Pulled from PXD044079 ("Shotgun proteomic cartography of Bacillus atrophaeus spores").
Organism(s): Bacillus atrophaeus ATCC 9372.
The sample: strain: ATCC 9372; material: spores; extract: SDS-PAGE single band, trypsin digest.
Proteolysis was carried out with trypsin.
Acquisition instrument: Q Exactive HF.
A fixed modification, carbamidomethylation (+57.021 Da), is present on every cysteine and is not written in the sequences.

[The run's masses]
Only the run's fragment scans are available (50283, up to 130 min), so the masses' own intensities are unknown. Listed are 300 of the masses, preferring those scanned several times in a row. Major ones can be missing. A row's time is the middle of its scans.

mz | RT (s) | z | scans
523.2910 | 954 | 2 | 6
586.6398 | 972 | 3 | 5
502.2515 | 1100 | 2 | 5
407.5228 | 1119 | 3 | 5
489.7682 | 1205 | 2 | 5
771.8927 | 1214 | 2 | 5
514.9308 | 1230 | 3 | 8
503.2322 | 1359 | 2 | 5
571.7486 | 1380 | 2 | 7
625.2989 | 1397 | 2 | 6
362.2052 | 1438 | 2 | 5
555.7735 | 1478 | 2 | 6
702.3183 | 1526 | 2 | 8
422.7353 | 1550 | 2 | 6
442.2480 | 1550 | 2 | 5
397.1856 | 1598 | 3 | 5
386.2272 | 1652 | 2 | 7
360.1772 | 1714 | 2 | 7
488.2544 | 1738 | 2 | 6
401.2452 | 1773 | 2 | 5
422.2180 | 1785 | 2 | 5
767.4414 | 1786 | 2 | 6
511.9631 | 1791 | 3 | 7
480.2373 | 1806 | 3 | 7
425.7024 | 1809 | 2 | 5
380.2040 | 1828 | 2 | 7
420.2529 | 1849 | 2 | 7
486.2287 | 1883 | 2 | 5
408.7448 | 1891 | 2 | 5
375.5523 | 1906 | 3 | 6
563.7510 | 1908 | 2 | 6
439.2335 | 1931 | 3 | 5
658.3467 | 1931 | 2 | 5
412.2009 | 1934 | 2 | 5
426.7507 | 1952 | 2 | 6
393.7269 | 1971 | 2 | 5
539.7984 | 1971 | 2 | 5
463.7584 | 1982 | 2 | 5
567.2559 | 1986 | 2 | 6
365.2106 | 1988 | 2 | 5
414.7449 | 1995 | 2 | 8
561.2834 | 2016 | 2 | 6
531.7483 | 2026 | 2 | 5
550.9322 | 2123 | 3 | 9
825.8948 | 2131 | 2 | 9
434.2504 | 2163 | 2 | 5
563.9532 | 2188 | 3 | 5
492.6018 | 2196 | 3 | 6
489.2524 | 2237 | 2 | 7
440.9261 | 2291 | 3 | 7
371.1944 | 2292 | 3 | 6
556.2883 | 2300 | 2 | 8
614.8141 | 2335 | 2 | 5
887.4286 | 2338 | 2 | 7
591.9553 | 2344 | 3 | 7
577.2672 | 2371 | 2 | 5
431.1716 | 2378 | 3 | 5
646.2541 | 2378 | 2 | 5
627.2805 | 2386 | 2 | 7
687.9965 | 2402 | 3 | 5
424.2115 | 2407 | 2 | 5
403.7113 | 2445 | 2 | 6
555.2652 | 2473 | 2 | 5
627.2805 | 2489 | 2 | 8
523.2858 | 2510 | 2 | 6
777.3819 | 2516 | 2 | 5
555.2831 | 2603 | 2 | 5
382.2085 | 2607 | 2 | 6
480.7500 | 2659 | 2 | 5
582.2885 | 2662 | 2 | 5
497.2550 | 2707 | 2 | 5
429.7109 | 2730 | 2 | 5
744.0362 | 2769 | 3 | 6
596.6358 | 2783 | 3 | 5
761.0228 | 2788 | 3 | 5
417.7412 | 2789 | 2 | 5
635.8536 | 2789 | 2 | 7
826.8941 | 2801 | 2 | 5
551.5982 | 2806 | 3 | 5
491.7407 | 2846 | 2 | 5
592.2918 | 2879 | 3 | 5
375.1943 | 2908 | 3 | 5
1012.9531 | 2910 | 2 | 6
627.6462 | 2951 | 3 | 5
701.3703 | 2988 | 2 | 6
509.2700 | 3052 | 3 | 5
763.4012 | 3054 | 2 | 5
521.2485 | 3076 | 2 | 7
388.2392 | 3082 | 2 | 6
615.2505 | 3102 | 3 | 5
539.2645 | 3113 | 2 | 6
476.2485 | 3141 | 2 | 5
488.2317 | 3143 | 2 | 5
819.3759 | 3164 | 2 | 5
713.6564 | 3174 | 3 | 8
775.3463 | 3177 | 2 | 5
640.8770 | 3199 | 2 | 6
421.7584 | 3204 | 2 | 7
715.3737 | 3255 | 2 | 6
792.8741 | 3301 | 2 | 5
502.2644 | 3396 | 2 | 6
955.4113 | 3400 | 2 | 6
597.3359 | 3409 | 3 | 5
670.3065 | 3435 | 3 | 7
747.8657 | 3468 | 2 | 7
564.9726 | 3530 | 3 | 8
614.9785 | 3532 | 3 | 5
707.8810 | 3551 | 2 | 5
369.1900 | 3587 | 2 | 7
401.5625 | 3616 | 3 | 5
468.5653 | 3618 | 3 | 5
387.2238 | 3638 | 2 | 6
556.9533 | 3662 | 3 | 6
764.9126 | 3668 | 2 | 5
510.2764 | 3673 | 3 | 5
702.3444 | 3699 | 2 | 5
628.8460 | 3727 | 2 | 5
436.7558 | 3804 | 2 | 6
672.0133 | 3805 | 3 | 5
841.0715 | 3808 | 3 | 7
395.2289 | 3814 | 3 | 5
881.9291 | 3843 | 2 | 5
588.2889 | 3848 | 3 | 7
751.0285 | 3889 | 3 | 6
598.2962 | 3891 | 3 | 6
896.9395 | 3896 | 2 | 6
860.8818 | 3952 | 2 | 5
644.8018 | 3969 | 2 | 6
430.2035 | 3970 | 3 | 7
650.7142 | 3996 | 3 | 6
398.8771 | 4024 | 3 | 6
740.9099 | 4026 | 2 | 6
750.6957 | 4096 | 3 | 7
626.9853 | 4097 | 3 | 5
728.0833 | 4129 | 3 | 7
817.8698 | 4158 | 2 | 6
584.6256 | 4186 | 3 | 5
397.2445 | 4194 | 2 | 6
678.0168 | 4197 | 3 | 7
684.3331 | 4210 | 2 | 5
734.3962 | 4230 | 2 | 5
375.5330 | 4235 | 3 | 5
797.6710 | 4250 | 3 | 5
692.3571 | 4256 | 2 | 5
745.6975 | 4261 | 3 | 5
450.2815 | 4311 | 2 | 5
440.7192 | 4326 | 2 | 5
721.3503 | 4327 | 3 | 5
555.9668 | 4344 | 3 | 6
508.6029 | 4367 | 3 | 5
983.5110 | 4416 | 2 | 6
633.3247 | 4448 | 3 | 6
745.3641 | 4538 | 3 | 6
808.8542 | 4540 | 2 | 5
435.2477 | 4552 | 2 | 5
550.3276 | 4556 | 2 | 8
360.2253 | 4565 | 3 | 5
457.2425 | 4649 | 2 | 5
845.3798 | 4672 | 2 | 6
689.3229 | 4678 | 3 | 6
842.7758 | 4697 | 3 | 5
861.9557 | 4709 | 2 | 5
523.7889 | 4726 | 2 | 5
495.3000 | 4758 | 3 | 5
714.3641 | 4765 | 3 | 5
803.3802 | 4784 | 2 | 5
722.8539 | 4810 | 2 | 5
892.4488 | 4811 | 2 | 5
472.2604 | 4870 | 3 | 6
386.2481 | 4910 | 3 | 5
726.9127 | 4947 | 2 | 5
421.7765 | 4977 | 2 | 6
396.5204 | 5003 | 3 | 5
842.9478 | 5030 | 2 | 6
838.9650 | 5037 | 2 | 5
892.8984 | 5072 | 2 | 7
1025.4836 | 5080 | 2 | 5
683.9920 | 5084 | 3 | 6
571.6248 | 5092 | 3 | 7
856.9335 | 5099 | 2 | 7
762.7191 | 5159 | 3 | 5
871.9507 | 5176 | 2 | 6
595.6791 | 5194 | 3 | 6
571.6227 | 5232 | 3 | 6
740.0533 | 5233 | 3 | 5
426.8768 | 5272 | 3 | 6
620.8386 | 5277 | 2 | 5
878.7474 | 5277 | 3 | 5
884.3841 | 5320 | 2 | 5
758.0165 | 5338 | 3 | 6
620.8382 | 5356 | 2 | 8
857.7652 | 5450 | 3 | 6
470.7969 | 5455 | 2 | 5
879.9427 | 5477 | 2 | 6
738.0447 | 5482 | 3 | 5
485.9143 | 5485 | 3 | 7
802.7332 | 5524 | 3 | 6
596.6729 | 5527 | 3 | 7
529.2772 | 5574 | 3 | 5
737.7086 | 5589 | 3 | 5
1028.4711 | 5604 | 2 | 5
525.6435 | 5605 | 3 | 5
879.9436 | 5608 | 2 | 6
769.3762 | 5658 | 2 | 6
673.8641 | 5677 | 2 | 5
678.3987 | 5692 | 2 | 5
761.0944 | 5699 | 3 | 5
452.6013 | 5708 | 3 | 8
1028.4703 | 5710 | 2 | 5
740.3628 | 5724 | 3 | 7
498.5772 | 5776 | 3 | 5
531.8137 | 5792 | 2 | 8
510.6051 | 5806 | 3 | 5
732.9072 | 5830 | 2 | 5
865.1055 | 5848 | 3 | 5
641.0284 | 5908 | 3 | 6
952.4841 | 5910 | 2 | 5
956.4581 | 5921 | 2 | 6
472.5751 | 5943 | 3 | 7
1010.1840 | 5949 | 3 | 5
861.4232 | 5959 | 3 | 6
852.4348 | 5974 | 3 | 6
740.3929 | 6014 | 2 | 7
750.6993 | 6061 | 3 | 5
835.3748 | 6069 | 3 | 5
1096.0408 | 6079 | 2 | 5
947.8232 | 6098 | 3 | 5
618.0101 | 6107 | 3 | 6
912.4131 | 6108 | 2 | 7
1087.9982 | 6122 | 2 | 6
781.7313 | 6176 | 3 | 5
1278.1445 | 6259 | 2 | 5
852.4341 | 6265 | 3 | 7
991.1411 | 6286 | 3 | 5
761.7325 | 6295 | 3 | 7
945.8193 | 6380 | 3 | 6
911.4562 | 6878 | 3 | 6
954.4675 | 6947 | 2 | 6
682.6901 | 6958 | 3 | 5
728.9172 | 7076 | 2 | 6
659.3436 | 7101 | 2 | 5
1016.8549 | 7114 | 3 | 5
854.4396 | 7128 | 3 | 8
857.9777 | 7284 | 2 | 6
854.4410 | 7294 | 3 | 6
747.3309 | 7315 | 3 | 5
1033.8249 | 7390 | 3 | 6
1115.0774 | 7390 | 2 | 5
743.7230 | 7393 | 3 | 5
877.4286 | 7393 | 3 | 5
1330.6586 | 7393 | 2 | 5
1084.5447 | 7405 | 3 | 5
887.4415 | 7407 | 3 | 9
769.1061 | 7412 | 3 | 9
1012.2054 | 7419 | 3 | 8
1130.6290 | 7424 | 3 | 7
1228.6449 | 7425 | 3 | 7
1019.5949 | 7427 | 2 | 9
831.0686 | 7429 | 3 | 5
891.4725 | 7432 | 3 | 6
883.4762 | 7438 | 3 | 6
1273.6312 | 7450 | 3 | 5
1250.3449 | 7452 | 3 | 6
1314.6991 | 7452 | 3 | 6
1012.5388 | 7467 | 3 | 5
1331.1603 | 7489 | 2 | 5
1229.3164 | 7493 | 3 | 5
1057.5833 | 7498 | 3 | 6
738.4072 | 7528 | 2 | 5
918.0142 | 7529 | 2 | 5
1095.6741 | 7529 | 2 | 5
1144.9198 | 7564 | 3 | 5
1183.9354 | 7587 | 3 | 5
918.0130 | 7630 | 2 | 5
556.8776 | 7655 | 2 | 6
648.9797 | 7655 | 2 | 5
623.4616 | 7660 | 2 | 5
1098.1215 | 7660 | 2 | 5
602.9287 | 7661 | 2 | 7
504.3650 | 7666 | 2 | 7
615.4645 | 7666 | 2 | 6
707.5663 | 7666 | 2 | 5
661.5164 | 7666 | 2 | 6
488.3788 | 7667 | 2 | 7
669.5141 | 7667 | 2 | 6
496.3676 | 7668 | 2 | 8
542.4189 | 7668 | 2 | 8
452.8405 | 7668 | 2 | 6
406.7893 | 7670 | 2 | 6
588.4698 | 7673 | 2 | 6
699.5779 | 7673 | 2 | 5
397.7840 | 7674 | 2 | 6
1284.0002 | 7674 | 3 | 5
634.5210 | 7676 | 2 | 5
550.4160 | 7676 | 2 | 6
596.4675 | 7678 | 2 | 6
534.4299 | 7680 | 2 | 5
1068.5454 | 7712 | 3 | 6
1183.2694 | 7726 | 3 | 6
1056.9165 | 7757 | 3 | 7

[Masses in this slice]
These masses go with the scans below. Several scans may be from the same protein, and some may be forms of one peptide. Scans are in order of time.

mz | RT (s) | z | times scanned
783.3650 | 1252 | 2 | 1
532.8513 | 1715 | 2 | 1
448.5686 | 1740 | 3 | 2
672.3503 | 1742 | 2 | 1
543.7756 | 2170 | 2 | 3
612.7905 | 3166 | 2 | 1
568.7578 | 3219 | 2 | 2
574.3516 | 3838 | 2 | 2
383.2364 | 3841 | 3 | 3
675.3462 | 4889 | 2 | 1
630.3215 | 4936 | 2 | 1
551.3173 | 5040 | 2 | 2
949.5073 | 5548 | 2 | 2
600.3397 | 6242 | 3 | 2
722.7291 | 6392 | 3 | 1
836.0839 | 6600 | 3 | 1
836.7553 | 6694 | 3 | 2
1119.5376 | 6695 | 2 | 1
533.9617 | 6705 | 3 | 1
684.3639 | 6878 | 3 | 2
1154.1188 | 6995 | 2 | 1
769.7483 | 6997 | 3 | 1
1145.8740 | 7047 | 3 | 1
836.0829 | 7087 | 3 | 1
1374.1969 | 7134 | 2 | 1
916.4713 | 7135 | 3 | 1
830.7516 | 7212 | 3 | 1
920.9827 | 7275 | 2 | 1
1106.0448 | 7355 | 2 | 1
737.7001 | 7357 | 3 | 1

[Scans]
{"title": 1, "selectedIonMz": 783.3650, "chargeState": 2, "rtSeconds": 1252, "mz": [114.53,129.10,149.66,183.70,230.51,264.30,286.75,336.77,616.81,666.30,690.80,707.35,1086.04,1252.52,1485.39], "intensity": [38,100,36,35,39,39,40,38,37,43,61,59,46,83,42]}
Proposed peptide: GKKDEADDAATSAMR
Certainty: weak, 60%
Alternative assignments: something else - weak, 40%
From: Fructose-1,6-bisphosphatase (glpX, A0ABM5M2E3), if the peptide is right
Peak labels:
- 1252.52: y12
- 690.80: y13^2+
- 707.35: y7

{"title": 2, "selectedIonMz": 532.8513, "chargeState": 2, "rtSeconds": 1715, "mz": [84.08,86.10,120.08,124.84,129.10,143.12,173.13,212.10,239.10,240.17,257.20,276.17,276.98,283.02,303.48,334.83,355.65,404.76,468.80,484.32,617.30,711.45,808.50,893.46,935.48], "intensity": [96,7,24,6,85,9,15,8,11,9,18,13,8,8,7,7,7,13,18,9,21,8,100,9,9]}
Proposed peptide: KKPNLVIRP
Certainty: very strong, 99%
From: Fructose-1,6-bisphosphatase (glpX, A0ABM5M2E3)
Peak labels:
- 808.50: y7
- 84.08: imm. K-NH3
- 257.20: b2
- 468.80: y8^2+
- 404.76: y7^2+
- 484.32: y4
- 240.17: b2-NH3
- 711.45: y6
- 86.10: imm. L/I

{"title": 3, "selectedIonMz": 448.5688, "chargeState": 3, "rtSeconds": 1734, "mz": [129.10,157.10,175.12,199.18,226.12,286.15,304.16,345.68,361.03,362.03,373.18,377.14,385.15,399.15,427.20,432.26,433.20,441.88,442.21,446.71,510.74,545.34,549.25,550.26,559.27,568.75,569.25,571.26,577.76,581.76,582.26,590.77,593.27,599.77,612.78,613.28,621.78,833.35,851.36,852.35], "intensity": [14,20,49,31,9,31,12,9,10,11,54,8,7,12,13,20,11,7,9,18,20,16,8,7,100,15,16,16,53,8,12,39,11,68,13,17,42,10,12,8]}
Proposed peptide: LLPQSDEERTR
Certainty: very strong, 99%
From: Fructose-1,6-bisphosphatase (glpX, A0ABM5M2E3)
Peak labels:
- 559.27: y9^2+
- 373.18: y9^3+
- 175.12: y1
- 199.18: a2
- 510.74: y8^2+
- 446.71: y7^2+
- 345.68: y5^2+
- 550.26: y9-H2O^2+

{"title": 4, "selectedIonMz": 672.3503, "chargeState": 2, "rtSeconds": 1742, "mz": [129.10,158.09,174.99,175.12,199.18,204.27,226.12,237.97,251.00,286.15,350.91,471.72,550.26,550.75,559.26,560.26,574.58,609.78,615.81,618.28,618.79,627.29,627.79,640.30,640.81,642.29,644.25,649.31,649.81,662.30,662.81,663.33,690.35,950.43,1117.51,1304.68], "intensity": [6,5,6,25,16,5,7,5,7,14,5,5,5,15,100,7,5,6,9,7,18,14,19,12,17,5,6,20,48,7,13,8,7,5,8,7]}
Proposed peptide: LLPQSDEERTR
Certainty: strong, 90%
From: Fructose-1,6-bisphosphatase (glpX, A0ABM5M2E3)
Peak labels:
- 559.26: y9^2+
- 175.12: y1
- 199.18: a2
- 550.75: y9-NH3^2+
- 286.15: internal ER
- 615.81: y10^2+
- 1117.51: y9
- 226.12: internal PQ
- 690.35: y5
- 158.09: y1-NH3
- 550.26: y9-H2O^2+

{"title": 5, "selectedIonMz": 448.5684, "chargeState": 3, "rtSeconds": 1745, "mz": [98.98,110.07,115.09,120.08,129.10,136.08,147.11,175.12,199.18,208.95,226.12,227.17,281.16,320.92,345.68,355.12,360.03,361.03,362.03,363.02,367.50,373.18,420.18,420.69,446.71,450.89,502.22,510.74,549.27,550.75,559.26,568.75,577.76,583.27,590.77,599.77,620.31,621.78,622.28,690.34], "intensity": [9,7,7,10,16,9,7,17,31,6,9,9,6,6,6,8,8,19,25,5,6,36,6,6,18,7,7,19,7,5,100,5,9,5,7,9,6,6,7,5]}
Same precursor as scan 3 and at about the same time. Recurring here: scan 3's y1, y5^2+, y7^2+, y8^2+, y9^2+ and y9^3+.
Proposed peptide: LLPQSDEERTR
Certainty: very strong, 99%
From: Fructose-1,6-bisphosphatase (glpX, A0ABM5M2E3)
Peak labels:
- 559.26: y9^2+
- 373.18: y9^3+
- 199.18: a2
- 510.74: y8^2+
- 446.71: y7^2+
- 175.12: y1
- 227.17: b2
- 226.12: internal PQ
- 502.22: y8-NH3^2+
- 345.68: y5^2+
- 281.16: y4^2+
- 690.34: y5
- 550.75: y9-NH3^2+

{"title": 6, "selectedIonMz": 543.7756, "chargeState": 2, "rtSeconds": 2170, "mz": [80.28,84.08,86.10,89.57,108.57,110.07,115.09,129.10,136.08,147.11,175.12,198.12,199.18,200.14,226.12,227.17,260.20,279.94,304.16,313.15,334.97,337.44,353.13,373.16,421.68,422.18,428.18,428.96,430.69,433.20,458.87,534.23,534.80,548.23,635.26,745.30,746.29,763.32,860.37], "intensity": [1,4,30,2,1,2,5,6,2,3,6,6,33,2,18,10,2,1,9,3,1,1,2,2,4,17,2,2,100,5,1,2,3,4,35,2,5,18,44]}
Compared with scan 5, the neutral mass is about 257.15 Da lighter. The peaks in common include scan 5's b2 and y1. Moved by the same mass, divided by the ion's charge: scan 5's y5 to 433.20 (y3 here), y9^2+ to 430.69 (y7^2+ here).
Proposed peptide: LLPQSDEER
Certainty: very strong, 99%
From: Fructose-1,6-bisphosphatase (glpX, A0ABM5M2E3)
Peak labels:
- 430.69: y7^2+
- 860.37: y7
- 635.26: y5
- 199.18: a2
- 86.10: imm. L/I
- 226.12: internal PQ
- 763.32: y6
- 422.18: y7-NH3^2+
- 227.17: b2
- 304.16: y2
- 198.12: internal PQ-CO
- 175.12: y1
- 746.29: y6-NH3
- 433.20: y3
- 548.23: y4
- 421.68: y7-H2O^2+
- 313.15: internal PQS
- 373.16: y6-H2O^2+
- 428.18: internal PQSD
- 745.30: y6-H2O

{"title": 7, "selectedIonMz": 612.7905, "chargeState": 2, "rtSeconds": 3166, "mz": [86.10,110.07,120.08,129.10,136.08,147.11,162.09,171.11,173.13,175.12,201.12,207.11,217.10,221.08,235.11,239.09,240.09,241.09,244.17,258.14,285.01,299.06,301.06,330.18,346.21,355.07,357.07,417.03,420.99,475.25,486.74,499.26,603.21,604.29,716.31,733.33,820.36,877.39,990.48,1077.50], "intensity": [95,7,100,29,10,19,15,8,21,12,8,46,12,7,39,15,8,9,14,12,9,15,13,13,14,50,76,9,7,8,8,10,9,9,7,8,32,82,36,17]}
Proposed peptide: FSLGSEEEAQK
Certainty: very strong, 99%
From: Nitroreductase domain-containing protein (BATR1942_19600, A0ABM5M415)
Peak labels:
- 120.08: imm. F
- 86.10: imm. L/I
- 877.39: y8
- 207.11: a2
- 235.11: b2
- 990.48: y9
- 820.36: y7
- 129.10: y1-H2O
- 173.13: internal SL-CO
- 147.11: y1
- 1077.50: y10
- 346.21: y3
- 330.18: b3-H2O
- 258.14: y2-NH3
- 217.10: b2-H2O
- 604.29: y5
- 475.25: y4
- 733.33: y6
- 171.11: internal LG
- 486.74: y9-H2O^2+
- 201.12: internal SL
- 716.31: y6-NH3

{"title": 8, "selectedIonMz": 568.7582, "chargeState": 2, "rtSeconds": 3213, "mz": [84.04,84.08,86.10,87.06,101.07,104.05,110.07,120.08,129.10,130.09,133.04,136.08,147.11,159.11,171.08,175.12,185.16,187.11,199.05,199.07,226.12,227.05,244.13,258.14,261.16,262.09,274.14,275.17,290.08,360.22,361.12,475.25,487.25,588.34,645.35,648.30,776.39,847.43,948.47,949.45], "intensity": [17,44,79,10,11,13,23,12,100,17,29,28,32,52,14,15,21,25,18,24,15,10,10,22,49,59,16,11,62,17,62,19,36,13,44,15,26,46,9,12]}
Proposed peptide: CEAMGLDVNK
Certainty: very strong, 99%
From: Fructose-1,6-bisphosphatase (glpX, A0ABM5M2E3)
Peak labels:
- 129.10: y1-H2O
- 86.10: imm. L/I
- 290.08: b2
- 361.12: b3
- 262.09: a2
- 261.16: y2
- 847.43: y8
- 84.08: imm. K-NH3
- 645.35: y6
- 147.11: y1
- 133.04: a1
- 776.39: y7
- 475.25: y4
- 130.09: y1-NH3
- 84.04: imm. E-H2O
- 360.22: y3
- 588.34: y5
- 104.05: imm. M
- 244.13: y2-NH3
- 87.06: imm. N

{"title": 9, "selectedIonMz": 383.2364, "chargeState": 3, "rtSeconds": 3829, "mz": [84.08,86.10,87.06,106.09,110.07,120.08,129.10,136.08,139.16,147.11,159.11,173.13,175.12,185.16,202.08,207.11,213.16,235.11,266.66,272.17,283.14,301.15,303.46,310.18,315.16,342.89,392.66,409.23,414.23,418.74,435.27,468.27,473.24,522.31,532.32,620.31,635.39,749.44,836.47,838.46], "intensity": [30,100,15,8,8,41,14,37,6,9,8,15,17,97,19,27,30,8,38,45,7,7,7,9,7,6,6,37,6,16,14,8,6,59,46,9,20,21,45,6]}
Proposed peptide: VLVSNILHPR
Certainty: very strong, 99%
From: Nitroreductase domain-containing protein (BATR1942_19600, A0ABM5M415)
Peak labels:
- 86.10: imm. L/I
- 185.16: a2
- 522.31: y4
- 272.17: y2
- 836.47: y7
- 409.23: y3
- 213.16: b2
- 749.44: y6
- 635.39: y5
- 202.08: internal SN
- 175.12: y1
- 418.74: y7^2+
- 87.06: imm. N
- 468.27: y8^2+
- 110.07: imm. H
- 301.15: internal VSN
- 283.14: internal VSN-H2O
- 315.16: internal SNI
- 414.23: internal LVSN

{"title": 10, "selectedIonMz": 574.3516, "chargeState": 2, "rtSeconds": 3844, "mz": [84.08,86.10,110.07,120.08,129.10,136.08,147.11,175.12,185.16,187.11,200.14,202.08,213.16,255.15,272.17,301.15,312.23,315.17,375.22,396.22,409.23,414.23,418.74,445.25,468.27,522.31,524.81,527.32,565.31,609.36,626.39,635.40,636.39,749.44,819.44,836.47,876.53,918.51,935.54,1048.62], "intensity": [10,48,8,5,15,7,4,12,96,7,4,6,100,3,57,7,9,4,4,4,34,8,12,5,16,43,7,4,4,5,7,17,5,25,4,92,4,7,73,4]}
Same neutral mass as scan 9, in a different charge state and at about the same time. Shared peaks include scan 9's y2, y3, y4, y5, y6, y7, y7^2+ and y8^2+.
Proposed peptide: VLVSNILHPR
Certainty: very strong, 99%
From: Nitroreductase domain-containing protein (BATR1942_19600, A0ABM5M415)
Peak labels:
- 213.16: b2
- 185.16: a2
- 836.47: y7
- 935.54: y8
- 272.17: y2
- 86.10: imm. L/I
- 522.31: y4
- 409.23: y3
- 749.44: y6
- 635.40: y5
- 468.27: y8^2+
- 175.12: y1
- 418.74: y7^2+
- 312.23: b3
- 414.23: internal LVSN
- 110.07: imm. H
- 626.39: b6
- 918.51: y8-NH3
- 301.15: internal VSN
- 524.81: y9^2+
- 187.11: internal VS
- 202.08: internal SN
- 609.36: b6-NH3
- 819.44: y7-NH3
- 315.17: internal SNI
- 1048.62: y9
- 876.53: b8
- 375.22: y6^2+
- 255.15: y2-NH3

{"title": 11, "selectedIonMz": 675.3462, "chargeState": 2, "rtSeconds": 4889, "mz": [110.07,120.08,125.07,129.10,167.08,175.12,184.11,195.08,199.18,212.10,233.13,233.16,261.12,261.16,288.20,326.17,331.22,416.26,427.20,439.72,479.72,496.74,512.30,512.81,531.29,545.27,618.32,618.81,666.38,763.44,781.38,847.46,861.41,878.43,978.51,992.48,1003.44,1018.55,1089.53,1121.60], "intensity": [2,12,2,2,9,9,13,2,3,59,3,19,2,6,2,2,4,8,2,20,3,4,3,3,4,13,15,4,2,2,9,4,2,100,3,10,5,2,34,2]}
Proposed peptide: IFPNPYSDQIR
Certainty: very strong, 99%
From: Nitroreductase domain-containing protein (BATR1942_19600, A0ABM5M415)
Peak labels:
- 878.43: y7
- 212.10: internal PN
- 1089.53: y9
- 439.72: y7^2+
- 233.16: a2
- 618.32: y5
- 184.11: internal PN-CO
- 545.27: y9^2+
- 120.08: imm. F
- 992.48: y8
- 175.12: y1
- 781.38: y6
- 416.26: y3
- 261.16: b2
- 531.29: y4
- 618.81: y10^2+
- 496.74: y8^2+
- 233.13: internal PY-CO
- 861.41: y7-NH3
- 261.12: internal PY
- 288.20: y2

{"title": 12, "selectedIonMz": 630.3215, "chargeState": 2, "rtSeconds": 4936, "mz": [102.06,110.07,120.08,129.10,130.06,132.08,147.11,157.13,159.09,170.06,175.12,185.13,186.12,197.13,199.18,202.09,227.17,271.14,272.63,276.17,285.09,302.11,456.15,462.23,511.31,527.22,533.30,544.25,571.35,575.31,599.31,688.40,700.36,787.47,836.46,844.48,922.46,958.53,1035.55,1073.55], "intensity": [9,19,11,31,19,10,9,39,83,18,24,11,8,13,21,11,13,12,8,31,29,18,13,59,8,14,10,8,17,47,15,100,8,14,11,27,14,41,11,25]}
Proposed peptide: WDNGVLIGETR
Certainty: very strong, 99%
From: Nitroreductase domain-containing protein (BATR1942_19600, A0ABM5M415)
Peak labels:
- 688.40: y6
- 159.09: imm. W
- 462.23: y4
- 575.31: y5
- 958.53: y9
- 276.17: y2
- 844.48: y8
- 1073.55: y10
- 175.12: y1
- 199.18: internal LI-CO
- 302.11: b2
- 787.47: y7
- 456.15: b4-NH3
- 227.17: internal LI
- 271.14: internal NGV
- 102.06: imm. E

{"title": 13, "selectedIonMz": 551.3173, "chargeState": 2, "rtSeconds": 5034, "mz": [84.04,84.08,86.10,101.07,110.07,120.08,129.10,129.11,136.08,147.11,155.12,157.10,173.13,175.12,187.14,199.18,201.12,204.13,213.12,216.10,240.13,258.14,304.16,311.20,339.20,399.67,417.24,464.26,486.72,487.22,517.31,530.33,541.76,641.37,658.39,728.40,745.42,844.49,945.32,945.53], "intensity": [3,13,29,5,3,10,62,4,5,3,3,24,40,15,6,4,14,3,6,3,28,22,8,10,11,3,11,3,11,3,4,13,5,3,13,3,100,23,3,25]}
Proposed peptide: GVTVSQLLER
Certainty: very strong, 99%
From: Nitroreductase domain-containing protein (BATR1942_19600, A0ABM5M415)
Peak labels:
- 745.42: y6
- 129.10: a2
- 173.13: internal VT-CO
- 86.10: imm. L/I
- 240.13: b3-H2O
- 945.53: y8
- 157.10: b2
- 844.49: y7
- 258.14: b3
- 175.12: y1
- 201.12: internal VT
- 658.39: y5
- 530.33: y4
- 417.24: y3
- 339.20: b4-H2O
- 304.16: y2
- 101.07: imm. Q
- 129.11: imm. R
- 464.26: y8-H2O^2+
- 216.10: internal SQ
- 728.40: y6-NH3
- 84.04: imm. E-H2O

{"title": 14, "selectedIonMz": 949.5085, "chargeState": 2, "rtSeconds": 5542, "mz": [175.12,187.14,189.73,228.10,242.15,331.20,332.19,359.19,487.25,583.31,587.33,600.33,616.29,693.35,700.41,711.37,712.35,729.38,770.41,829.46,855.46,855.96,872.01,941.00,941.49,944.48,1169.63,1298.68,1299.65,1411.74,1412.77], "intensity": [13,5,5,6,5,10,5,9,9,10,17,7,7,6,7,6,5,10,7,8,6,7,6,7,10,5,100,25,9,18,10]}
Proposed peptide: STGIQLEPKDELPAMIR
Certainty: very strong, 99%
From: Nitroreductase domain-containing protein (BATR1942_19600, A0ABM5M415)
Peak labels:
- 1169.63: y10
- 1298.68: y11
- 587.33: y5
- 175.12: y1
- 729.38: b7
- 331.20: a4
- 583.31: b6-NH3
- 487.25: b5
- 359.19: b4
- 829.46: y7
- 600.33: b6
- 700.41: y6
- 855.96: y15^2+ isotope
- 770.41: y13^2+
- 711.37: b7-H2O
- 228.10: b3-H2O
- 855.46: y15^2+
- 944.48: y8
- 242.15: internal IQ
- 712.35: b7-NH3

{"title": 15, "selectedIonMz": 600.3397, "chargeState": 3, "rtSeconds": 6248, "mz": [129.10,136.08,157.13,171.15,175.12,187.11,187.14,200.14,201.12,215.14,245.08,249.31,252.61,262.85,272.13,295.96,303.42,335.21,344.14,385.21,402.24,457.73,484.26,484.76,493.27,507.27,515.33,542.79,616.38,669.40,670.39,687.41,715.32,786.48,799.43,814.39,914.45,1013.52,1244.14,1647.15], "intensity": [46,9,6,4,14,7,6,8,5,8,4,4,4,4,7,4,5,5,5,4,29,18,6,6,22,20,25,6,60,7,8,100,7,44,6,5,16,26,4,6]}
Proposed peptide: AKNKDIEDVVATILNR
Certainty: very strong, 98%
From: Fructose-1,6-bisphosphatase (glpX, A0ABM5M2E3)
Peak labels:
- 687.41: y6
- 616.38: y5
- 786.48: y7
- 402.24: y3
- 1013.52: b9
- 515.33: y4
- 507.27: b9^2+
- 457.73: b8^2+
- 914.45: b8
- 175.12: y1
- 215.14: internal TI
- 670.39: b6
- 200.14: b2
- 272.13: y2-NH3
- 669.40: y6-H2O
- 187.14: internal TI-CO
- 799.43: b7
- 344.14: internal EDV
- 335.21: y6-H2O^2+
- 385.21: y3-NH3
- 245.08: internal ED

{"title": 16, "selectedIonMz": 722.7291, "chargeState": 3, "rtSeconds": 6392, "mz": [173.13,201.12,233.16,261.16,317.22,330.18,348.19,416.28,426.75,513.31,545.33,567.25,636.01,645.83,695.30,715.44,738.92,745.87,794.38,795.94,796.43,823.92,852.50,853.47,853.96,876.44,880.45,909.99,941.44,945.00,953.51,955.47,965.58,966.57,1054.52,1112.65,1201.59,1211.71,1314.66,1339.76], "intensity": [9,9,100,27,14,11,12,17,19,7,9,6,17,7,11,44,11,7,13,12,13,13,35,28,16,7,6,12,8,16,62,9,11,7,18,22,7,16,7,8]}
Proposed peptide: FLSLDNHQVFLHGIEVGLK
Certainty: very strong, 99%
From: Nitroreductase domain-containing protein (BATR1942_19600, A0ABM5M415)
Peak labels:
- 233.16: a2
- 953.51: y17^2+
- 715.44: y7
- 852.50: y8
- 853.47: y15^2+
- 261.16: b2
- 1112.65: y10
- 426.75: y8^2+
- 1054.52: b9
- 416.28: y4
- 636.01: y17^3+
- 945.00: b17-H2O^2+
- 1211.71: y11
- 317.22: y3
- 348.19: b3
- 909.99: y16^2+
- 795.94: y14^2+
- 965.58: y9
- 330.18: b3-H2O
- 738.92: y13^2+
- 173.13: internal LS-CO
- 201.12: internal LS
- 955.47: b8
- 545.33: y5
- 1339.76: y12
- 1201.59: b10
- 745.87: b13-H2O^2+

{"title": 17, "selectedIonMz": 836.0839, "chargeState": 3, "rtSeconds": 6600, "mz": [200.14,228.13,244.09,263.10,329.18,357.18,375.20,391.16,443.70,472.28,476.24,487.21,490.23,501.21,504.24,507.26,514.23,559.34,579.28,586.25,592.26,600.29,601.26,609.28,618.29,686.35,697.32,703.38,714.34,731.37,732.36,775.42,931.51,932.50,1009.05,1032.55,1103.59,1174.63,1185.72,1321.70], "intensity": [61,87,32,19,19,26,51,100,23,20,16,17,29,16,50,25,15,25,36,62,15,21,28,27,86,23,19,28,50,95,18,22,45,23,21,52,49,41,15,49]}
Proposed peptide: M[Oxidation]ED[Dehydrated]LVKGDDAIFAATGVTDGELLK
Certainty: very weak, 15%
Alternative assignments: M[Oxidation]E[Dehydrated]DLVKGDDAIFAATGVTDGELLK - very weak, 10%; M[Oxidation]EDLVKGD[Dehydrated]DAIFAATGVTDGELLK - very weak, 5%; something else - moderate, 70%
Localization is not certain.
From: Fructose-1,6-bisphosphatase (glpX, A0ABM5M2E3), if the peptide is right
Peak labels for the first candidate:
- 586.25: b5
- 1032.55: y10
- 714.34: b6
- 1103.59: y11
- 1321.70: y13
- 931.51: y9
- 1174.63: y12
- 559.34: y5
- 443.70: b8^2+
- 686.35: a6
- 775.42: y7
- 697.32: b6-NH3
- 329.18: internal ATGV
- 501.21: b9^2+

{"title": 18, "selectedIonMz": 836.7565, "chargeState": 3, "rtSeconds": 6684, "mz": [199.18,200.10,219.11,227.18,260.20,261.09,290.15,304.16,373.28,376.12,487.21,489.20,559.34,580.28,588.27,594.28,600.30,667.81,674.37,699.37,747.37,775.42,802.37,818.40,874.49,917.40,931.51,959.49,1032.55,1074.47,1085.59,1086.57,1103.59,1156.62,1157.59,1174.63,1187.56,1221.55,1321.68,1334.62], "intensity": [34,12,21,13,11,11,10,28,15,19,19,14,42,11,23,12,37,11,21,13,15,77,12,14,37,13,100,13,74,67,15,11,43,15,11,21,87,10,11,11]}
Proposed peptide: MEDLVKGDDAIFAATGVTDGELLK
Certainty: very strong, 99%
From: Fructose-1,6-bisphosphatase (glpX, A0ABM5M2E3)
Peak labels:
- 931.51: y9
- 1187.56: b11
- 775.42: y7
- 1032.55: y10
- 1074.47: b10
- 1103.59: y11
- 559.34: y5
- 874.49: y8
- 199.18: internal LL-CO
- 588.27: b5
- 674.37: y6
- 1174.63: y12
- 219.11: internal FA
- 376.12: b3
- 1156.62: y12-H2O
- 1085.59: y11-H2O
- 373.28: y3
- 489.20: b4
- 227.18: internal LL
- 594.28: b11^2+
- 260.20: y2
- 1086.57: y11-NH3
- 261.09: b2
- 1334.62: b12
- 667.81: b12^2+

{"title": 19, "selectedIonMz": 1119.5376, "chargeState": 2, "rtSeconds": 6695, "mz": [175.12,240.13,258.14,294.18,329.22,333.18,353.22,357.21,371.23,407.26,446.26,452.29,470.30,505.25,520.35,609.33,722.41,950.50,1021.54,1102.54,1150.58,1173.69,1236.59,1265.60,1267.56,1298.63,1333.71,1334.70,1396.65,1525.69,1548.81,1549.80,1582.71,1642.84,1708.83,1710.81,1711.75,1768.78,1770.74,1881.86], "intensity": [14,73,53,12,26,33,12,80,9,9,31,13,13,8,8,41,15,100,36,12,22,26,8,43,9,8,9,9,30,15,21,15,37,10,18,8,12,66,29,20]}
Proposed peptide: GTVVIGEGEMDEAPMLYIGEK
Certainty: very strong, 99%
From: Fructose-1,6-bisphosphatase (glpX, A0ABM5M2E3)
Peak labels:
- 950.50: y8
- 357.21: b4
- 240.13: b3-H2O
- 1768.78: y16
- 258.14: b3
- 1265.60: y11
- 609.33: y5
- 1582.71: y14
- 1021.54: y9
- 333.18: y3
- 446.26: y4
- 1396.65: y12
- 329.22: a4
- 1150.58: y10
- 1881.86: y17
- 1525.69: y13
- 722.41: y6
- 470.30: b5
- 452.29: b5-H2O
- 1711.75: y15
- 505.25: internal PMLY

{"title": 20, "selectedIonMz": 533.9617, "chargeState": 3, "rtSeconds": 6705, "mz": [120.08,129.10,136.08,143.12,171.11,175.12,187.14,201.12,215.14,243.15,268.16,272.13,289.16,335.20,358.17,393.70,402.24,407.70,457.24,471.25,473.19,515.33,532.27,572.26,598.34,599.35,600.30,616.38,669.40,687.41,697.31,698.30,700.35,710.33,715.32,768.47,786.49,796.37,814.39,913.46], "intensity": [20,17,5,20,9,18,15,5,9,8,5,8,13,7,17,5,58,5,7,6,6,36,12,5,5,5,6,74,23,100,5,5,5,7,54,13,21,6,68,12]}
Relative to scan 15, this peptide measures about 199.13 Da lighter. Recurring here: that scan's y1, y3, y4, y5 and y6. Moved by the same mass, divided by the ion's charge: scan 15's b6 to 471.25 (b4 here), b7 to 600.30 (b5 here), b8 to 715.32 (b6 here), b9 to 814.39 (b7 here), b9^2+ to 407.70 (b7^2+ here).
Proposed peptide: NKDIEDVVATILNR
Certainty: very strong, 99%
From: Fructose-1,6-bisphosphatase (glpX, A0ABM5M2E3)
Peak labels:
- 687.41: y6
- 616.38: y5
- 814.39: b7
- 402.24: y3
- 715.32: b6
- 515.33: y4
- 669.40: y6-H2O
- 143.12: internal VA-CO
- 175.12: y1
- 358.17: b3
- 187.14: internal TI-CO
- 768.47: y7-H2O
- 289.16: y2
- 913.46: b8
- 171.11: internal VA
- 215.14: internal TI
- 272.13: y2-NH3
- 243.15: b2
- 457.24: b8^2+
- 335.20: y6-H2O^2+
- 471.25: b4
- 600.30: b5
- 473.19: internal DIED
- 698.30: b6-NH3
- 407.70: b7^2+
- 697.31: b6-H2O
- 599.35: y5-NH3

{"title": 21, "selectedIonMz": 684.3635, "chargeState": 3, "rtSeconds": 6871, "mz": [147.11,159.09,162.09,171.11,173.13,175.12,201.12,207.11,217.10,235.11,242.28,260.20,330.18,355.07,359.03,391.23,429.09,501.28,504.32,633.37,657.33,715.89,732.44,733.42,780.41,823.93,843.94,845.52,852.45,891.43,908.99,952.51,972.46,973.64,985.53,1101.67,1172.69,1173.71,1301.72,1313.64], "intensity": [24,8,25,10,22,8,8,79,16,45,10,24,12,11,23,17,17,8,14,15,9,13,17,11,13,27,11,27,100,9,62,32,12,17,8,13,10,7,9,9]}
Relative to scan 7, the neutral mass is about 826.50 Da heavier. The peaks in common include scan 7's b2 and y1. Moved by the same mass: scan 7's y3 to 1172.69 (y10 here).
Proposed peptide: FSLGSEEEAQKIVELMIK
Certainty: very strong, 99%
From: Nitroreductase domain-containing protein (BATR1942_19600, A0ABM5M415)
Peak labels:
- 852.45: y15^2+
- 207.11: a2
- 908.99: y16^2+
- 235.11: b2
- 952.51: y17^2+
- 845.52: y7
- 823.93: y14^2+
- 147.11: y1
- 260.20: y2
- 173.13: internal SL-CO
- 732.44: y6
- 391.23: y3
- 217.10: b2-H2O
- 633.37: y5
- 504.32: y4
- 1101.67: y9
- 780.41: y13^2+
- 715.89: y12^2+
- 330.18: b3-H2O
- 843.94: y15-NH3^2+
- 1172.69: y10
- 171.11: internal LG
- 201.12: internal SL

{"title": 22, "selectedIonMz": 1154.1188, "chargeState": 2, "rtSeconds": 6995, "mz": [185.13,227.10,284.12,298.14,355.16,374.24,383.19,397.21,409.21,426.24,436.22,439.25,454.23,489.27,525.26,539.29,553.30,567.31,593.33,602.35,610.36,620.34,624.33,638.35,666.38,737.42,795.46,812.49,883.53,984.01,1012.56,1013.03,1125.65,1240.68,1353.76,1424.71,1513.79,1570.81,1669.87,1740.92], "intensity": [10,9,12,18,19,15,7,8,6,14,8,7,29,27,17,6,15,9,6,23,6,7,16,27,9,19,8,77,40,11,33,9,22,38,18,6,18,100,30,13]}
Proposed peptide: IAVGPEAVGCIDIEAPIIDNLK
Certainty: very strong, 99%
From: Fructose-1,6-bisphosphatase (glpX, A0ABM5M2E3)
Peak labels:
- 1570.81: y14
- 812.49: y7
- 883.53: y8
- 1240.68: y11
- 1012.56: y9
- 1669.87: y15
- 454.23: internal PEAVG
- 638.35: b7
- 489.27: y4
- 602.35: y5
- 1125.65: y10
- 737.42: b8
- 355.16: internal GPEA
- 1353.76: y12
- 298.14: internal PEA
- 1513.79: y13
- 374.24: y3
- 553.30: internal PIIDN
- 1740.92: y16
- 284.12: internal GPE
- 984.01: y18^2+
- 185.13: b2
- 567.31: b6
- 227.10: internal PE
- 666.38: internal PIIDNL
- 397.21: internal PEAV
- 795.46: y7-NH3
- 439.25: internal PIID
- 620.34: b7-H2O
- 610.36: a7
- 1424.71: b14

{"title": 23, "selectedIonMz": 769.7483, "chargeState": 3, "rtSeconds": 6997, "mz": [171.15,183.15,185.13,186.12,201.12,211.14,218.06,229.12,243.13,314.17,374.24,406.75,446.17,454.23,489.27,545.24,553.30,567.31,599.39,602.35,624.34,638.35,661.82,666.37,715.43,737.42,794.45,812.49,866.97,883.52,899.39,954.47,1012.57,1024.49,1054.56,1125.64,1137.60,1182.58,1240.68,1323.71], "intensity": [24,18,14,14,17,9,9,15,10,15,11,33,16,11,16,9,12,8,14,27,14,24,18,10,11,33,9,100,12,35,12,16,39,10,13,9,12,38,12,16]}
Same neutral mass as scan 22, at another charge and at about the same time. Shared peaks include that scan's y3, y4, y5, y7, y8, y9, y10 and y11.
Proposed peptide: IAVGPEAVGCIDIEAPIIDNLK
Certainty: very strong, 99%
From: Fructose-1,6-bisphosphatase (glpX, A0ABM5M2E3)
Peak labels:
- 812.49: y7
- 1012.57: y9
- 1182.58: b12
- 883.52: y8
- 737.42: b8
- 406.75: y7^2+
- 602.35: y5
- 638.35: b7
- 183.15: internal PI-CO
- 201.12: internal ID-CO
- 446.17: internal GCID
- 489.27: y4
- 954.47: b10
- 314.17: internal IEA
- 229.12: internal ID
- 185.13: b2
- 553.30: internal PIIDN
- 1240.68: y11
- 715.43: y6
- 374.24: y3
- 454.23: internal PEAVG
- 243.13: internal IE
- 794.45: b9
- 1125.64: y10
- 218.06: internal GC
- 211.14: internal PI
- 567.31: b6

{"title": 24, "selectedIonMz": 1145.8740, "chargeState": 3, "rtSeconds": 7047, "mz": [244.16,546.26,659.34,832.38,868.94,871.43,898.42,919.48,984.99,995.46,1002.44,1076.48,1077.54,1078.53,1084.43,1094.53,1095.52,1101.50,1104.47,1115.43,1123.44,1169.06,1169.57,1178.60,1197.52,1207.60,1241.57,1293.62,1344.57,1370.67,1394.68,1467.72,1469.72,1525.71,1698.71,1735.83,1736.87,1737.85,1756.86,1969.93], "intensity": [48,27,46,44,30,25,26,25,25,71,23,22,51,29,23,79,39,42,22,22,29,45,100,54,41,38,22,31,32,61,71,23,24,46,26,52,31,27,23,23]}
Proposed peptide: SDHEMINQELFTQSAFSVYLVYNANASMPK via the M+1 peak
Certainty: strong, 90%
From: Nitroreductase domain-containing protein (BATR1942_19600, A0ABM5M415)
Peak labels:
- 1094.53: y10
- 995.46: y9
- 1394.68: b24^2+
- 1370.67: y12
- 244.16: y2
- 832.38: y8
- 1197.52: b10
- 1207.60: y11
- 1344.57: b11
- 1293.62: b22-NH3^2+
- 1469.72: y13
- 1756.86: y16-H2O
- 1084.43: b9

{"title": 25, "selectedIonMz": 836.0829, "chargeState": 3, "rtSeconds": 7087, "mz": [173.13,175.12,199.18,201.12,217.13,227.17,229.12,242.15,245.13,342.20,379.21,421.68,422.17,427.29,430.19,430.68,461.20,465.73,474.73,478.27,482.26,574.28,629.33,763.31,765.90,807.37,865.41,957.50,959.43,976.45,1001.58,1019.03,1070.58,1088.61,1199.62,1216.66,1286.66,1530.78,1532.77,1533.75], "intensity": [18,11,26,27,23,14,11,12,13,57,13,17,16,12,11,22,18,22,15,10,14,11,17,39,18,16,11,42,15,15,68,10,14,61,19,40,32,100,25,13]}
Proposed peptide: QFDM[Oxidation]KNPVPFSEISQLFSTFK
Certainty: strong, 90%
From: Nitroreductase domain-containing protein (BATR1942_19600, A0ABM5M415)
Peak labels:
- 1530.78: y13
- 957.50: y8
- 763.31: b6-NH3
- 1286.66: y11
- 430.68: b7-NH3^2+
- 1199.62: y10
- 461.20: internal PFSE
- 765.90: y13^2+
- 629.33: y5
- 976.45: b8
- 959.43: b8-NH3
- 482.26: y4
- 1070.58: y9
- 430.19: b7-H2O^2+
- 574.28: internal PFSEI
Apparently also in the isolation window: LLDIQSPELAIVFGR [z=2] - y1 175.12, b2 227.17, b3 342.20, y3 379.21, y4 478.27, y9 1001.58, y10 1088.61, y11 1216.66

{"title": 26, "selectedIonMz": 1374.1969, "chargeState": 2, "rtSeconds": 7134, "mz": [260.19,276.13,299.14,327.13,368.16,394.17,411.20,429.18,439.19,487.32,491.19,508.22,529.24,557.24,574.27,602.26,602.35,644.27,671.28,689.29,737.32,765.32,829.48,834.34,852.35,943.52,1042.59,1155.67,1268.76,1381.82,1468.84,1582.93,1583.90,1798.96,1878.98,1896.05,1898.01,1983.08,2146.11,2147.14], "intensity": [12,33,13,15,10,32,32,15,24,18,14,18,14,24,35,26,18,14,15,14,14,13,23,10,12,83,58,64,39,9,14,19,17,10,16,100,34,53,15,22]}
Proposed peptide: AGFYYYSPSENSLLLVNNIDQVIK
Certainty: very strong, 99%
From: Nitroreductase domain-containing protein (BATR1942_19600, A0ABM5M415)
Peak labels:
- 1896.05: y17
- 943.52: y8
- 1155.67: y10
- 1042.59: y9
- 1983.08: y18
- 1268.76: y11
- 574.27: a5
- 276.13: b3
- 411.20: a4
- 602.26: b5
- 439.19: b4
- 829.48: y7
- 1582.93: y14
- 602.35: y5
- 487.32: y4
- 327.13: internal YY
- 2146.11: y19
- 1468.84: y13
- 299.14: internal YY-CO
- 765.32: b6
- 260.19: y2
- 852.35: b7
- 368.16: internal GFY
- 834.34: b7-H2O
- 1798.96: y16
- 1381.82: y12

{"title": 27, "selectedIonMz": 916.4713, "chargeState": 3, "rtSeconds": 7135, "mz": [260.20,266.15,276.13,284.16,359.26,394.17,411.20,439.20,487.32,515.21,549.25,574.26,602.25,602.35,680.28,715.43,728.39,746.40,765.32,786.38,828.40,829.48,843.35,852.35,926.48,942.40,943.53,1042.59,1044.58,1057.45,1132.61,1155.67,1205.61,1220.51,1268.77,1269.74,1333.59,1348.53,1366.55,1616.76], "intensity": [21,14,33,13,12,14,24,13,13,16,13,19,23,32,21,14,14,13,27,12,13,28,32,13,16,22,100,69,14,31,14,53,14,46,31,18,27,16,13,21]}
The same neutral mass as scan 26, at another charge and at about the same time. Recurring here: scan 26's y2, y4, y5, y7, y8, y9, y10 and y11.
Proposed peptide: AGFYYYSPSENSLLLVNNIDQVIK
Certainty: very strong, 99%
From: Nitroreductase domain-containing protein (BATR1942_19600, A0ABM5M415)
Peak labels:
- 943.53: y8
- 1042.59: y9
- 1155.67: y10
- 276.13: b3
- 602.35: y5
- 1268.77: y11
- 829.48: y7
- 765.32: b6
- 411.20: a4
- 602.25: b5
- 260.20: y2
- 574.26: a5
- 926.48: y8-NH3
- 1348.53: b12-H2O
- 515.21: internal PSENS
- 715.43: y6
- 439.20: b4
- 852.35: b7
- 487.32: y4
- 1366.55: b12
- 359.26: y3

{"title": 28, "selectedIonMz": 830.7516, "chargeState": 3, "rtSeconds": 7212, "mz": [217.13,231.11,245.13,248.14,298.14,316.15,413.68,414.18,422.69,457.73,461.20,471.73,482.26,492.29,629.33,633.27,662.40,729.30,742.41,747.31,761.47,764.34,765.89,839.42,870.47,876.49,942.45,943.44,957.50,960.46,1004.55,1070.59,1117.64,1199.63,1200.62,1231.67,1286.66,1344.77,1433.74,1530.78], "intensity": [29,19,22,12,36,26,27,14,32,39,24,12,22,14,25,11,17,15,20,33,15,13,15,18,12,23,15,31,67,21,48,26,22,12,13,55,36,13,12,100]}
Against scan 25, the neutral mass is about 15.99 Da lighter. Shared peaks include scan 25's y4, y5, y8, y9, y10, y11, y13 and y13^2+. Shifted by that mass: that scan's b8 to 960.46.
Proposed peptide: QFDMKNPVPFSEISQLFSTFK
Certainty: very strong, 99%
From: Nitroreductase domain-containing protein (BATR1942_19600, A0ABM5M415)
Peak labels:
- 1530.78: y13
- 957.50: y8
- 1286.66: y11
- 747.31: b6-NH3
- 422.69: b7-NH3^2+
- 943.44: b8-NH3
- 217.13: internal PF-CO
- 1070.59: y9
- 629.33: y5
- 461.20: internal PFSE
- 482.26: y4
- 245.13: internal PF
- 960.46: b8
- 742.41: y6
- 942.45: b8-H2O
- 765.89: y13^2+
- 764.34: b6
- 1199.63: y10
- 1433.74: y12
- 248.14: a2
- 471.73: b8-H2O^2+
- 870.47: y7
- 633.27: b5-NH3

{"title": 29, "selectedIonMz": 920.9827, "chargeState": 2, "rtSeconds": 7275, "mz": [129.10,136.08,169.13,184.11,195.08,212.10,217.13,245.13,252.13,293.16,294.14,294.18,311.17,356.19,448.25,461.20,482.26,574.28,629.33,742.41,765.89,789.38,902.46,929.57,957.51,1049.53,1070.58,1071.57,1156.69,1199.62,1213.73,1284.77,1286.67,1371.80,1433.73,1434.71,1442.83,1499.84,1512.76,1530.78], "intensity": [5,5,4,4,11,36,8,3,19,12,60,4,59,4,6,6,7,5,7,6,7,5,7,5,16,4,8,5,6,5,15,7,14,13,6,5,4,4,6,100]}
Relative to scan 28, this peptide measures about 649.28 Da lighter. Recurring here: scan 28's y6, y8, y9, y10, y11, y12, y13 and y13^2+.
Proposed peptide: NPVPFSEISQLFSTFK
Certainty: strong, 90%
From: Nitroreductase domain-containing protein (BATR1942_19600, A0ABM5M415)
Peak labels:
- 1530.78: y13
- 294.14: b3-NH3
- 311.17: b3
- 212.10: b2
- 957.51: y8
- 1286.67: y11
- 293.16: b3-H2O
- 195.08: b2-NH3
- 1070.58: y9
- 217.13: internal PF-CO
- 765.89: y13^2+
- 629.33: y5
- 482.26: y4
- 1433.73: y12
- 461.20: internal PFSE
- 1512.76: y13-H2O
- 742.41: y6
- 129.10: y1-H2O
- 574.28: internal PFSEI
- 1199.62: y10
- 184.11: a2
- 294.18: y2
- 245.13: internal PF

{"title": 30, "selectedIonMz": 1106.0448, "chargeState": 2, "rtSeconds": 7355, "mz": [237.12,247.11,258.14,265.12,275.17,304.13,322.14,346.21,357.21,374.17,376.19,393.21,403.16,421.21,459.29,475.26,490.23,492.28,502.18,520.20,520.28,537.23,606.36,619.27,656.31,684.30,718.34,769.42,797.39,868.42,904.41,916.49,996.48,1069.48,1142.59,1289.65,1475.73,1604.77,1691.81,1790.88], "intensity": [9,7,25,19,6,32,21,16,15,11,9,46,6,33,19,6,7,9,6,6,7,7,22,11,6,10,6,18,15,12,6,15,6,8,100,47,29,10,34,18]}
Proposed peptide: YTGVVSEWFPEFYFLAQK
Certainty: very strong, 99%
From: Nitroreductase domain-containing protein (BATR1942_19600, A0ABM5M415)
Peak labels:
- 1142.59: y9
- 1289.65: y10
- 393.21: a4
- 1691.81: y13
- 421.21: b4
- 304.13: b3-H2O
- 1475.73: y11
- 258.14: y2-NH3
- 606.36: y5
- 322.14: b3
- 265.12: b2
- 459.29: y4
- 1790.88: y14
- 769.42: y6
- 346.21: y3
- 357.21: internal TGVV
- 797.39: internal PEFYFL
- 916.49: y7
- 374.17: internal FPE
- 1604.77: y12
- 684.30: internal PEFYF
- 237.12: a2
- 492.28: a5
- 1069.48: b9
- 537.23: internal PEFY
- 520.28: b5
- 247.11: b2-H2O
- 275.17: y2
- 403.16: internal SEW
- 904.41: b8-H2O
- 718.34: b7-H2O

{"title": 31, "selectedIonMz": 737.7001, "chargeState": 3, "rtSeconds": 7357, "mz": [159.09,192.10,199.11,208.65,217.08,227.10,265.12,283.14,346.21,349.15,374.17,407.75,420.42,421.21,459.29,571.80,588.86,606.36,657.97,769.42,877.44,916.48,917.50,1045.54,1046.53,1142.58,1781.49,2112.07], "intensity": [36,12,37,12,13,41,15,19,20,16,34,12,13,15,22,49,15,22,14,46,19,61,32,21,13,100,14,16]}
The same neutral mass as scan 30, at another charge and at about the same time. The peaks in common include scan 30's b2, b4, y3, y4, y5, y6, y7 and y9.
Proposed peptide: YTGVVSEWFPEFYFLAQK
Certainty: very strong, 99%
From: Nitroreductase domain-containing protein (BATR1942_19600, A0ABM5M415)
Peak labels:
- 1142.58: y9
- 916.48: y7
- 571.80: y9^2+
- 769.42: y6
- 227.10: internal PE
- 199.11: internal PE-CO
- 159.09: imm. W
- 374.17: internal FPE
- 606.36: y5
- 459.29: y4
- 1045.54: y8
- 346.21: y3
- 265.12: b2
- 421.21: b4
- 217.08: internal SE

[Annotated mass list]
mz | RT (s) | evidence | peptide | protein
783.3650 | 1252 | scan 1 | GKKDEADDAATSAMR (uncertain) | glpX, if the peptide is right
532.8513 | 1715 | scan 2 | KKPNLVIRP | glpX
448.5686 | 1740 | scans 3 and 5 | LLPQSDEERTR | glpX
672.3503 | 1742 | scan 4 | LLPQSDEERTR | glpX
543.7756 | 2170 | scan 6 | LLPQSDEER | glpX
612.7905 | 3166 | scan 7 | FSLGSEEEAQK | Nitroreductase domain-containing protein (A0ABM5M415)
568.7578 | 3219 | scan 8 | CEAMGLDVNK | glpX
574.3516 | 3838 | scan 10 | VLVSNILHPR | Nitroreductase domain-containing protein (A0ABM5M415)
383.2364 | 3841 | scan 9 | VLVSNILHPR | Nitroreductase domain-containing protein (A0ABM5M415)
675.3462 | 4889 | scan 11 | IFPNPYSDQIR | Nitroreductase domain-containing protein (A0ABM5M415)
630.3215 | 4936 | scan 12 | WDNGVLIGETR | Nitroreductase domain-containing protein (A0ABM5M415)
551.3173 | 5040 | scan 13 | GVTVSQLLER | Nitroreductase domain-containing protein (A0ABM5M415)
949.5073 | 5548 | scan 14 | STGIQLEPKDELPAMIR | Nitroreductase domain-containing protein (A0ABM5M415)
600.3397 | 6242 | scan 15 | AKNKDIEDVVATILNR | glpX
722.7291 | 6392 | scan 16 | FLSLDNHQVFLHGIEVGLK | Nitroreductase domain-containing protein (A0ABM5M415)
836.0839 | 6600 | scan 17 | M[Oxidation]ED[Dehydrated]LVKGDDAIFAATGVTDGELLK (only a guess) | glpX, if the peptide is right
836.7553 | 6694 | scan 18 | MEDLVKGDDAIFAATGVTDGELLK | glpX
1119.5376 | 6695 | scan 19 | GTVVIGEGEMDEAPMLYIGEK | glpX
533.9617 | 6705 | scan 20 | NKDIEDVVATILNR | glpX
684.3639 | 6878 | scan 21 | FSLGSEEEAQKIVELMIK | Nitroreductase domain-containing protein (A0ABM5M415)
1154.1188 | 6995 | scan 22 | IAVGPEAVGCIDIEAPIIDNLK | glpX
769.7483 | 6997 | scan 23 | IAVGPEAVGCIDIEAPIIDNLK | glpX
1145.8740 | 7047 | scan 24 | SDHEMINQELFTQSAFSVYLVYNANASMPK via the M+1 peak | Nitroreductase domain-containing protein (A0ABM5M415)
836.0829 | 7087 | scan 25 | QFDM[Oxidation]KNPVPFSEISQLFSTFK | Nitroreductase domain-containing protein (A0ABM5M415)
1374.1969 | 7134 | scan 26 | AGFYYYSPSENSLLLVNNIDQVIK | Nitroreductase domain-containing protein (A0ABM5M415)
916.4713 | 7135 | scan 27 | AGFYYYSPSENSLLLVNNIDQVIK | Nitroreductase domain-containing protein (A0ABM5M415)
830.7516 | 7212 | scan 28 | QFDMKNPVPFSEISQLFSTFK | Nitroreductase domain-containing protein (A0ABM5M415)
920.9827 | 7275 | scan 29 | NPVPFSEISQLFSTFK | Nitroreductase domain-containing protein (A0ABM5M415)
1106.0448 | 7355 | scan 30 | YTGVVSEWFPEFYFLAQK | Nitroreductase domain-containing protein (A0ABM5M415)
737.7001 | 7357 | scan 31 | YTGVVSEWFPEFYFLAQK | Nitroreductase domain-containing protein (A0ABM5M415)

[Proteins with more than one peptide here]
- Scans 2, 3, 4, 5, 6, 8, 15, 18, 19, 20, 22 and 23: 9 peptides of Fructose-1,6-bisphosphatase (glpX, A0ABM5M2E3). These scans cover residues 51-71, 123-144, 149-164, 232-252, 256-279 and 313-321 of its 321 residues. Scans 1 and 17 may belong here too.
- Scans 7, 9, 10, 11, 12, 13, 14, 16, 21, 24, 25, 26, 27, 28, 29, 30 and 31: 13 peptides of Nitroreductase domain-containing protein (BATR1942_19600, A0ABM5M415). These scans cover residues 17-73, 76-85, 94-104, 127-143, 150-170, 206-259 and 304-322 of its 325 residues.